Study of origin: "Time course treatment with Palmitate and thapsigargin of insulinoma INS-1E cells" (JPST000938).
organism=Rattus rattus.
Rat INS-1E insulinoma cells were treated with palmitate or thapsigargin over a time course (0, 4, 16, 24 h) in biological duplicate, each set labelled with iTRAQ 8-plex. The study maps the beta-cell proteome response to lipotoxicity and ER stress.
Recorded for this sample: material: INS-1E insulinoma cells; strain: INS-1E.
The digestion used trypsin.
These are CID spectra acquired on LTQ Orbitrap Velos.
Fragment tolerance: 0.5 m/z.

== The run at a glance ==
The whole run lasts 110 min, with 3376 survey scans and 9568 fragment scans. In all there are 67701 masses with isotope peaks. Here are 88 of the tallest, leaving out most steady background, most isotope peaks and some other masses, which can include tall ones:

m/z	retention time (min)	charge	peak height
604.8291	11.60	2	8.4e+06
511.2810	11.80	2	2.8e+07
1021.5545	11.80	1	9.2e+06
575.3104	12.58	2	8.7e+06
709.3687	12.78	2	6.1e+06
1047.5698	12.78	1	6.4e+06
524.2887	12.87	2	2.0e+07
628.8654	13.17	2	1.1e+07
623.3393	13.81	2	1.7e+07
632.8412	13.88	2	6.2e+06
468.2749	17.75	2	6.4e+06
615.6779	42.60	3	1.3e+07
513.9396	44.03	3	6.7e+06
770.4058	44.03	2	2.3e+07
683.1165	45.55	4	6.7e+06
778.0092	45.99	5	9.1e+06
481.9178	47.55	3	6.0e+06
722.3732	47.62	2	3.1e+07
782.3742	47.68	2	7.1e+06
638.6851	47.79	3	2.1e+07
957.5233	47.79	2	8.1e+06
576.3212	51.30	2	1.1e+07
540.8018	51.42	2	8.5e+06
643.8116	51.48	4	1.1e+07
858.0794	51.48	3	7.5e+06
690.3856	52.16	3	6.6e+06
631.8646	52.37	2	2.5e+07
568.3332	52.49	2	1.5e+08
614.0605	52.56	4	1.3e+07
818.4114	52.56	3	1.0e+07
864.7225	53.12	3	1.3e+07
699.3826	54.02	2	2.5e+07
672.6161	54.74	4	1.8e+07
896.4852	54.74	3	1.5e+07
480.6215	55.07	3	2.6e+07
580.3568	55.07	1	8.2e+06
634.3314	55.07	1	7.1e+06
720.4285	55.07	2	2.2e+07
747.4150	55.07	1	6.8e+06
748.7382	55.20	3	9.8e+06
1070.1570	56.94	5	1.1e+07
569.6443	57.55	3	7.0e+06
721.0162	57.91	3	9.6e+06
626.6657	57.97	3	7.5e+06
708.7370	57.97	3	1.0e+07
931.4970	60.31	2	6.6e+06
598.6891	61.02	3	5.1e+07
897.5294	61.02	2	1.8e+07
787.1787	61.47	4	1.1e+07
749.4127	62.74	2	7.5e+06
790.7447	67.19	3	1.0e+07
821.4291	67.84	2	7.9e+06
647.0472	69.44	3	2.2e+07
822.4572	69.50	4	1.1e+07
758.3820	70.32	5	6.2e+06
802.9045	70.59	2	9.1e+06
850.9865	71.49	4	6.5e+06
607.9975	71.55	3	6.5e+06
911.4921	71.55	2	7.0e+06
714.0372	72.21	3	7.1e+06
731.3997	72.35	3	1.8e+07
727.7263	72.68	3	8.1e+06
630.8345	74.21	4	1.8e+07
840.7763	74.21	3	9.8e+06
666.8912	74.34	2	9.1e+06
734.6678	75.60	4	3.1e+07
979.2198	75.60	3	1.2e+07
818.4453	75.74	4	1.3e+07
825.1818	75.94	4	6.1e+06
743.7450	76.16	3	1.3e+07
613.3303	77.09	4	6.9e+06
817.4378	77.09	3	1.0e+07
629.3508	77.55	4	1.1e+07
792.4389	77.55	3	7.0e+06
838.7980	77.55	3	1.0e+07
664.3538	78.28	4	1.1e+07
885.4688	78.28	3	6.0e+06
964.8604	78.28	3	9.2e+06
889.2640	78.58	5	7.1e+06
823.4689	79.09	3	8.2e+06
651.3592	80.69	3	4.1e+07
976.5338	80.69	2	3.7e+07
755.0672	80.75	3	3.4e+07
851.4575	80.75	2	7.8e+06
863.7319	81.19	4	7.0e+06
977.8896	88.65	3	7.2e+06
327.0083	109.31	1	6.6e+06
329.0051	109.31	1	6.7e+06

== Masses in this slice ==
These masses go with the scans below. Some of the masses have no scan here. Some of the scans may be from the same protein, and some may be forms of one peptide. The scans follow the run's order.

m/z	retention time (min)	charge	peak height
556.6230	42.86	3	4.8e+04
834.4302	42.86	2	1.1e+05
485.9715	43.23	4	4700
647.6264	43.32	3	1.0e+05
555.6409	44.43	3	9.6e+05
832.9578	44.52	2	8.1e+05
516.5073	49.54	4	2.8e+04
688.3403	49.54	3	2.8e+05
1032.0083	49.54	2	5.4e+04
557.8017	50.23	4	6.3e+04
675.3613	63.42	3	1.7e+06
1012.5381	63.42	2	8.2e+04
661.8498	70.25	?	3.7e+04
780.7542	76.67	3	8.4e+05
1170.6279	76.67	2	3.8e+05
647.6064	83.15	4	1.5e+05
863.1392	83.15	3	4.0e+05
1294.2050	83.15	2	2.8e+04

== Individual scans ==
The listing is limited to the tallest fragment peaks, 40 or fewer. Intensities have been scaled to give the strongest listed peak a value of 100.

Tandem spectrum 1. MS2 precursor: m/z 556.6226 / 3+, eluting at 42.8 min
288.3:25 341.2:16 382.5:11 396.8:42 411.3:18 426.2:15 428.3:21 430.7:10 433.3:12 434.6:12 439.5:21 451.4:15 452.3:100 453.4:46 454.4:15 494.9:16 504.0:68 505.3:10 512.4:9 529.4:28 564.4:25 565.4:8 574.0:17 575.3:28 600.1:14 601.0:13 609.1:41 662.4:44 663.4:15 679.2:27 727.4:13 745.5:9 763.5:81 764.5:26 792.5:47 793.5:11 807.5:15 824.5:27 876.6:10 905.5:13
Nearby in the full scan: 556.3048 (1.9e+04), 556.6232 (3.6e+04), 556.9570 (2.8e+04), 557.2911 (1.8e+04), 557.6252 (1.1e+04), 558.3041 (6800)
Ranked matches:
1) [iTRAQ8plex]-M[Oxidation]PNEITSADTIR | secure, 99%
Protein: Enhancer trap locus 4 (Etl4, A0A8I6GEH8, Rattus norvegicus)
Explained peaks: 288.3 y2 | 575.3 y5 | 662.4 y6 | 763.5 y7 | 382.5 y7++ | 876.6 y8 | 609.1 y11++ | 452.3 b1 | 792.5 b4 | 396.8 b4++ | 905.5 b5 | 504.0 b6++ | 745.5 y7-H2O | 574.0 b8-H2O++ | 793.5 b4 isotope

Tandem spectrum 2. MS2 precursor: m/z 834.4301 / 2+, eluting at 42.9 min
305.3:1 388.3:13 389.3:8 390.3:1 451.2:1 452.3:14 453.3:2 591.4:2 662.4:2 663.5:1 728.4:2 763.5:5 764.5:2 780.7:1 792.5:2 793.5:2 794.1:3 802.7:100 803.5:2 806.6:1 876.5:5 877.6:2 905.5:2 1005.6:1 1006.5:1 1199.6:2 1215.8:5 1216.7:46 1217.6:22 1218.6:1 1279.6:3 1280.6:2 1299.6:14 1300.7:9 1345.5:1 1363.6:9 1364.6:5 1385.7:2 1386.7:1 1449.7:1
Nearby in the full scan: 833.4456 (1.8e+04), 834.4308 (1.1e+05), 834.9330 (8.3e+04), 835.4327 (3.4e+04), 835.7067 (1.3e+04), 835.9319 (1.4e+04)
The same neutral mass as scan 1, in a different charge state and at about the same time. Recurring here: scan 1's b1, b5, y7 and y8.
Ranked matches:
1) [iTRAQ8plex]-M[Oxidation]PNEITSADTIR | secure, 99%
Protein: Enhancer trap locus 4 (Etl4, A0A8I6GEH8, Rattus norvegicus)
Explained peaks: 389.3 y3 | 763.5 y7 | 876.5 y8 | 1216.7 y11 | 452.3 b1 | 905.5 b5 | 1279.6 b9 | 1363.6 b10-NH3 | 390.3 y3 isotope | 453.3 b1 isotope | 1217.6 y11 isotope | 1280.6 b9 isotope | 1364.6 b10-NH3 isotope

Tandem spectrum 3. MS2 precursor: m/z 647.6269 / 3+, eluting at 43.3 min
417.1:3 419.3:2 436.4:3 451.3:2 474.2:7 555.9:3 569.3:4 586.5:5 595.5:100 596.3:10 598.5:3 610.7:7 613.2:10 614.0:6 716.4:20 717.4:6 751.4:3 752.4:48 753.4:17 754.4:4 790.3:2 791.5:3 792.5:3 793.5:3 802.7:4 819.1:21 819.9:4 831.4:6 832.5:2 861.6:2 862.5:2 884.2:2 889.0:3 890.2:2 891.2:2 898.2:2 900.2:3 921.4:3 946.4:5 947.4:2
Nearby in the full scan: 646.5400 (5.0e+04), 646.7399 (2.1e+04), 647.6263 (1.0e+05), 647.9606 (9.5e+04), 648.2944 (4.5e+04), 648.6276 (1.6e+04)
Ranked matches:
1) [iTRAQ8plex]-GGW[Dioxidation]DSRDDFSSGYR | probable, 85%
Protein: Eukaryotic translation initiation factor 4H (Eif4h, Q5XI72, Rattus norvegicus)
Explained peaks: 569.3 y5 | 716.4 y6 | 831.4 y7 | 946.4 y8 | 595.5 y10++ | 790.3 y13++ | 419.3 b2 | 752.4 b4 | 555.9 b7++ | 613.2 b8++ | 717.4 y6 isotope | 753.4 b4 isotope | 832.5 y7 isotope | 947.4 y8 isotope

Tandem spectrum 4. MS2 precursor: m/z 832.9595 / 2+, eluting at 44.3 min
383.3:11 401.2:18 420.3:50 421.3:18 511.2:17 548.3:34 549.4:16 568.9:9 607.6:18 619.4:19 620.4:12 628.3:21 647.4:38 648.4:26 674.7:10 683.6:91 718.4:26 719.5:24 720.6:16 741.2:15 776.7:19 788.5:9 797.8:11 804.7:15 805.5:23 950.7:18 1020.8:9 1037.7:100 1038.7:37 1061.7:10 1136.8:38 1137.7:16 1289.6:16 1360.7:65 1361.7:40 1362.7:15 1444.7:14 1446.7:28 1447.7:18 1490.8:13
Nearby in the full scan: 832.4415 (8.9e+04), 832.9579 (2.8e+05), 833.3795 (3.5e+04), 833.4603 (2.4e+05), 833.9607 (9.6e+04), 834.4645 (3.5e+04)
Ranked matches:
1) [Acetyl]-AADTQVSETLK[iTRAQ8plex]R | secure, 99%
Protein: Stalled ribosome sensor GCN1 (Gcn1, F1LRI5, Rattus norvegicus)
Explained peaks: 607.6 y2 | 950.7 y5 | 1037.7 y6 | 1136.8 y7 | 568.9 y7++ | 683.6 y9++ | 741.2 y10++ | 776.7 y11++ | 401.2 b4 | 628.3 b6 | 1490.8 b11 | 804.7 y4-NH3 | 674.7 y9-H2O++ | 383.3 b4-H2O | 511.2 b5-H2O | 1038.7 y6 isotope | 1137.7 y7 isotope

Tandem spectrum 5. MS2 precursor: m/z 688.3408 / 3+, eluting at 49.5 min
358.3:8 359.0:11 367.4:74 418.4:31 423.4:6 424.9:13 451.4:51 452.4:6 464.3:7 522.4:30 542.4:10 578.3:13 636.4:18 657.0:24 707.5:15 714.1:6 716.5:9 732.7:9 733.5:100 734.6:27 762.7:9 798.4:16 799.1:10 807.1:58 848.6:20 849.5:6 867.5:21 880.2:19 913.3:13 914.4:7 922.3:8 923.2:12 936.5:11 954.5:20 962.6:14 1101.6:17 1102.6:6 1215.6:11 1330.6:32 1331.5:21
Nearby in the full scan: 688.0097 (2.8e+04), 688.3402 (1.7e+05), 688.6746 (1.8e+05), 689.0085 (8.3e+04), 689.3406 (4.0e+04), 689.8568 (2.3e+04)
Ranked matches:
1) [iTRAQ8plex]-LC[Carbamidomethyl]EC[Carbamidomethyl]SFNDPNAK[iTRAQ8plex] | secure, 99%
Protein: Zinc finger RNA-binding protein (Zfr, Q562A2, Rattus norvegicus)
Explained peaks: 451.4 y1 | 522.4 y2 | 636.4 y3 | 733.5 y4 | 367.4 y4++ | 848.6 y5 | 424.9 y5++ | 962.6 y6 | 418.4 b1 | 578.3 b2 | 707.5 b3 | 867.5 b4 | 954.5 b5 | 1101.6 b6 | 1215.6 b7 | 1330.6 b8 | 807.1 b11++ | 716.5 y4-NH3 | 936.5 b5-H2O | 542.4 b6-H2O++ | 657.0 b8-H2O++ | 452.4 y1 isotope | 734.6 y4 isotope | 1102.6 b6 isotope | 1331.5 b8 isotope

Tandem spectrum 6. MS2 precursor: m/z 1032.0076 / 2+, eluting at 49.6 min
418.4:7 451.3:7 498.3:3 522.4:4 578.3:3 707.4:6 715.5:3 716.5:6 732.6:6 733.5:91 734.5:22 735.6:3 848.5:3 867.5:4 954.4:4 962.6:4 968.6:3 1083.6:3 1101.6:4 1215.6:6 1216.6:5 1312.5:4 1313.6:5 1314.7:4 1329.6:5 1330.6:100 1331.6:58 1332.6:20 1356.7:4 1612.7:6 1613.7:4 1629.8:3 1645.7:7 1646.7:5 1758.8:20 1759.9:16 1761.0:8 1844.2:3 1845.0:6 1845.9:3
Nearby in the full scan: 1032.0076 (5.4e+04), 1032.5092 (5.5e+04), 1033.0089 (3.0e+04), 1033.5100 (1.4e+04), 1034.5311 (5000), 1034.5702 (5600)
The same neutral mass as scan 5, at another charge and at about the same time. The peaks in common include that scan's b6, b7, b8, y1, y2, y4, y5 and y6.
Ranked matches:
1) [iTRAQ8plex]-LC[Carbamidomethyl]EC[Carbamidomethyl]SFNDPNAK[iTRAQ8plex] | secure, 99%
Protein: Zinc finger RNA-binding protein (Zfr, Q562A2, Rattus norvegicus)
Explained peaks: 451.3 y1 | 522.4 y2 | 733.5 y4 | 848.5 y5 | 962.6 y6 | 1356.7 y9 | 1645.7 y11 | 418.4 b1 | 578.3 b2 | 707.4 b3 | 867.5 b4 | 954.4 b5 | 1101.6 b6 | 1215.6 b7 | 1330.6 b8 | 1612.7 b11 | 715.5 y4-H2O | 716.5 y4-NH3 | 1083.6 b6-H2O | 1312.5 b8-H2O | 1313.6 b8-NH3 | 734.5 y4 isotope | 1216.6 b7 isotope | 1314.7 b8-NH3 isotope | 1331.6 b8 isotope | 1613.7 b11 isotope | 1646.7 y11 isotope

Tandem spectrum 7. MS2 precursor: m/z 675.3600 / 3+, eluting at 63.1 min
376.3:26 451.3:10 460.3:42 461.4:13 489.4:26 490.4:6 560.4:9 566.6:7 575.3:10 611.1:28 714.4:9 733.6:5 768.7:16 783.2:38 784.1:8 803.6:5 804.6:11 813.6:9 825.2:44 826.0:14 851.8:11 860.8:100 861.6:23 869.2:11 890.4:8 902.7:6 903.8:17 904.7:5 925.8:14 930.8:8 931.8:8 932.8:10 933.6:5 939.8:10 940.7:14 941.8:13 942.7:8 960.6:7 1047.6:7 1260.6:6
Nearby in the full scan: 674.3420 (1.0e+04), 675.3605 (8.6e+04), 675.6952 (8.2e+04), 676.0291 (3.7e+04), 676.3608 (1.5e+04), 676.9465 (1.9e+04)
Ranked matches:
1) [iTRAQ8plex]-ALADENEFVRDTALR | secure, 99%
Protein: Stalled ribosome sensor GCN1 (Gcn1, F1LRI5, Rattus norvegicus)
Explained peaks: 460.3 y4 | 575.3 y5 | 611.1 y10++ | 768.7 y13++ | 825.2 y14++ | 376.3 b1 | 560.4 b3 | 804.6 b5 | 1047.6 b7 | 783.2 b11++ | 869.2 b13++ | 925.8 b14++ | 714.4 y6-NH3 | 960.6 y8-NH3 | 489.4 b2 or y8++

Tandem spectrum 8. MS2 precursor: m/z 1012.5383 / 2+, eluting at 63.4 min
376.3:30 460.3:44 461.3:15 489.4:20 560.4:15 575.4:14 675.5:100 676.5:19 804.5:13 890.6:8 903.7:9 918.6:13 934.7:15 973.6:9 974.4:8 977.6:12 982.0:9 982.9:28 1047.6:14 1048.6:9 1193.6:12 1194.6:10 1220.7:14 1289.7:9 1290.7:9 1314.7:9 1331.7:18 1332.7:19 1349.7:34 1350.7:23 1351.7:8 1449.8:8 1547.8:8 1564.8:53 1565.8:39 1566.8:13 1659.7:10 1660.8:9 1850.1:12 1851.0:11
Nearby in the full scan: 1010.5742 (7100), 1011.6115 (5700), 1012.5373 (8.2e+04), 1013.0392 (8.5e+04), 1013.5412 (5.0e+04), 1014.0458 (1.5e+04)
The same neutral mass as scan 7, at another charge and at about the same time. The peaks in common include that scan's b1, b3, b5, b7, y4 and y5.
Ranked matches:
1) [iTRAQ8plex]-ALADENEFVRDTALR | secure, 99%
Protein: Stalled ribosome sensor GCN1 (Gcn1, F1LRI5, Rattus norvegicus)
Explained peaks: 460.3 y4 | 575.4 y5 | 977.6 y8 | 1220.7 y10 | 1349.7 y11 | 376.3 b1 | 489.4 b2 | 560.4 b3 | 804.5 b5 | 918.6 b6 | 1047.6 b7 | 1449.8 b10 | 1564.8 b11 | 1850.1 b14 | 1331.7 y11-H2O | 1332.7 y11-NH3 | 1547.8 b11-NH3 | 890.6 a6 | 675.5 b4 or y11++ | 1048.6 b7 isotope | 1350.7 y11 isotope | 1565.8 b11 isotope | 1851.0 b14 isotope

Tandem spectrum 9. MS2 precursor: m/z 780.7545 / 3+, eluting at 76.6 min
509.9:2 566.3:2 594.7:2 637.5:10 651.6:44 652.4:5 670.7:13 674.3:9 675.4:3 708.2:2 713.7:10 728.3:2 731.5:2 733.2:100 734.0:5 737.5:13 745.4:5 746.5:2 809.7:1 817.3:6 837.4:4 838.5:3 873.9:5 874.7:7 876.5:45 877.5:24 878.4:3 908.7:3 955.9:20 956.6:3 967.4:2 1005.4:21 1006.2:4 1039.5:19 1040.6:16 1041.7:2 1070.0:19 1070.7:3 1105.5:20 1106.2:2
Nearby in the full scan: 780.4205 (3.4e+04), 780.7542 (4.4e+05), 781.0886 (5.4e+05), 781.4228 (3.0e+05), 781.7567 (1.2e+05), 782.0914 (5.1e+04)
Ranked matches:
1) [iTRAQ8plex]-GRLDSGQLGLYPANYVEAI | secure, 99%
Protein: Protein kinase C and casein kinase substrate in neurons protein 1 (Pacsin1, Q9Z0W5, Rattus norvegicus)
Explained peaks: 876.5 y8 | 1039.5 y9 | 509.9 b7++ | 566.3 b8++ | 651.6 b10++ | 733.2 b11++ | 817.3 b13++ | 873.9 b14++ | 955.9 b15++ | 1005.4 b16++ | 1070.0 b17++ | 1105.5 b18++ | 877.5 y8 isotope | 1040.6 y9 isotope

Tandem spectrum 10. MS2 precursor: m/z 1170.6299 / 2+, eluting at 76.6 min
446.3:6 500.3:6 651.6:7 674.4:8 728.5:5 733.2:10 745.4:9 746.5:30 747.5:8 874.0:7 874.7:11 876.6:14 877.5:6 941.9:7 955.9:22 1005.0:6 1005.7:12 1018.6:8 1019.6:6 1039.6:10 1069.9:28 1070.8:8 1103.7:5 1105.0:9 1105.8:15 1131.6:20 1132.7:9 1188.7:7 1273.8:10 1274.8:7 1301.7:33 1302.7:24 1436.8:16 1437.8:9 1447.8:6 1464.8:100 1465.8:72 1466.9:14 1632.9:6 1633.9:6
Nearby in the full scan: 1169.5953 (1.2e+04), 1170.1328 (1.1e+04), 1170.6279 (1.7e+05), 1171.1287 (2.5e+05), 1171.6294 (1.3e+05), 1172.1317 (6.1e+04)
The same neutral mass as scan 9, at another charge and at about the same time. Shared peaks include scan 9's b10++, b11++, b14++, b16++, b17++, y8 and y9.
Ranked matches:
1) [iTRAQ8plex]-GRLDSGQLGLYPANYVEAI | secure, 99%
Protein: Protein kinase C and casein kinase substrate in neurons protein 1 (Pacsin1, Q9Z0W5, Rattus norvegicus)
Explained peaks: 876.6 y8 | 1039.6 y9 | 746.5 b4 | 1018.6 b7 | 1131.6 b8 | 1188.7 b9 | 1301.7 b10 | 651.6 b10++ | 1464.8 b11 | 733.2 b11++ | 1632.9 b13 | 874.0 b14++ | 1005.0 b16++ | 1069.9 b17++ | 500.3 b2-H2O | 728.5 b4-H2O | 1447.8 b11-NH3 | 1103.7 a8 | 1273.8 a10 | 1436.8 a11 | 747.5 b4 isotope | 877.5 y8 isotope | 1019.6 b7 isotope | 1132.7 b8 isotope | 1302.7 b10 isotope | 1465.8 b11 isotope | 1633.9 b13 isotope

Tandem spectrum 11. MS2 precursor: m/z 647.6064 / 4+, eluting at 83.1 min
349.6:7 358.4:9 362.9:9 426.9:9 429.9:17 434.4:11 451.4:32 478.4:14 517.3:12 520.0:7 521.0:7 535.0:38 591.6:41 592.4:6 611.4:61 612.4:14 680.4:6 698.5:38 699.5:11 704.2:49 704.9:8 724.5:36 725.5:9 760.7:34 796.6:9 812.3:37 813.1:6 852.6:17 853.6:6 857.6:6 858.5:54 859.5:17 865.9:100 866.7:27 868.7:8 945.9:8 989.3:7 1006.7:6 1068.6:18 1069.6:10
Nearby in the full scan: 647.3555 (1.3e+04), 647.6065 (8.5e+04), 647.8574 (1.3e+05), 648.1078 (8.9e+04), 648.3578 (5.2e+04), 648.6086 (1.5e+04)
Ranked matches:
1) [iTRAQ8plex]-ETYC[Carbamidomethyl]PLIVDNLLQLC[Carbamidomethyl]K[iTRAQ8plex] | secure, 99%
Protein: Large ribosomal subunit protein mL37 (Mrpl37, Q6AXT0, Rattus norvegicus)
Explained peaks: 451.4 y1 | 611.4 y2 | 724.5 y3 | 362.9 y3++ | 852.6 y4 | 426.9 y4++ | 704.2 y9++ | 760.7 y10++ | 865.9 y12++ | 945.9 y13++ | 434.4 b1 | 858.5 b4 | 429.9 b4++ | 478.4 b5++ | 1068.6 b6 | 535.0 b6++ | 591.6 b7++ | 812.3 b11++ | 868.7 b12++ | 989.3 b14++ | 517.3 b2-H2O | 680.4 b3-H2O | 698.5 b3 or b9++ | 612.4 y2 isotope | 725.5 y3 isotope | 853.6 y4 isotope | 859.5 b4 isotope | 1069.6 b6 isotope

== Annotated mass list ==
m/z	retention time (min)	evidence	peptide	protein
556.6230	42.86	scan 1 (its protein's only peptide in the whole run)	[iTRAQ8plex]-M[Oxidation]PNEITSADTIR	Etl4 (rests on one peptide)
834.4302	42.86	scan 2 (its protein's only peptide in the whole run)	[iTRAQ8plex]-M[Oxidation]PNEITSADTIR	Etl4 (rests on one peptide)
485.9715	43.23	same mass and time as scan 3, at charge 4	[iTRAQ8plex]-GGW[Dioxidation]DSRDDFSSGYR	Eif4h
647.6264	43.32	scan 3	[iTRAQ8plex]-GGW[Dioxidation]DSRDDFSSGYR	Eif4h
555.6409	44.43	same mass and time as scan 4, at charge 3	[Acetyl]-AADTQVSETLK[iTRAQ8plex]R	Gcn1
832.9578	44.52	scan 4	[Acetyl]-AADTQVSETLK[iTRAQ8plex]R	Gcn1
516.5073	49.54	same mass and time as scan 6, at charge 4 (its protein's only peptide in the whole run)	[iTRAQ8plex]-LC[Carbamidomethyl]EC[Carbamidomethyl]SFNDPNAK[iTRAQ8plex]	Zfr (rests on one peptide)
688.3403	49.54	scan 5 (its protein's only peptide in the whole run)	[iTRAQ8plex]-LC[Carbamidomethyl]EC[Carbamidomethyl]SFNDPNAK[iTRAQ8plex]	Zfr (rests on one peptide)
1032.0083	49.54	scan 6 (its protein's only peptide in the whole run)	[iTRAQ8plex]-LC[Carbamidomethyl]EC[Carbamidomethyl]SFNDPNAK[iTRAQ8plex]	Zfr (rests on one peptide)
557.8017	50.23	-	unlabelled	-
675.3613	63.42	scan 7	[iTRAQ8plex]-ALADENEFVRDTALR	Gcn1
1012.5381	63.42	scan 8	[iTRAQ8plex]-ALADENEFVRDTALR	Gcn1
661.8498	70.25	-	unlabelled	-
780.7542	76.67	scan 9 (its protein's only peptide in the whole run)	[iTRAQ8plex]-GRLDSGQLGLYPANYVEAI	Pacsin1 (rests on one peptide)
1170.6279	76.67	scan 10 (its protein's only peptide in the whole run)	[iTRAQ8plex]-GRLDSGQLGLYPANYVEAI	Pacsin1 (rests on one peptide)
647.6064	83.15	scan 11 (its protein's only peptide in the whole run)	[iTRAQ8plex]-ETYC[Carbamidomethyl]PLIVDNLLQLC[Carbamidomethyl]K[iTRAQ8plex]	Mrpl37 (rests on one peptide)
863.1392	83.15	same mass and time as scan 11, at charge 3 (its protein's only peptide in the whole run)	[iTRAQ8plex]-ETYC[Carbamidomethyl]PLIVDNLLQLC[Carbamidomethyl]K[iTRAQ8plex]	Mrpl37 (rests on one peptide)
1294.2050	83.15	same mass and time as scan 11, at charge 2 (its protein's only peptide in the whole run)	[iTRAQ8plex]-ETYC[Carbamidomethyl]PLIVDNLLQLC[Carbamidomethyl]K[iTRAQ8plex]	Mrpl37 (rests on one peptide)

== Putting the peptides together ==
- Scans 4, 7 and 8: 2 peptides of Stalled ribosome sensor GCN1 (Gcn1, F1LRI5, Rattus norvegicus). These scans cover residues 2-13 and 1785-1799 of its 2671 residues.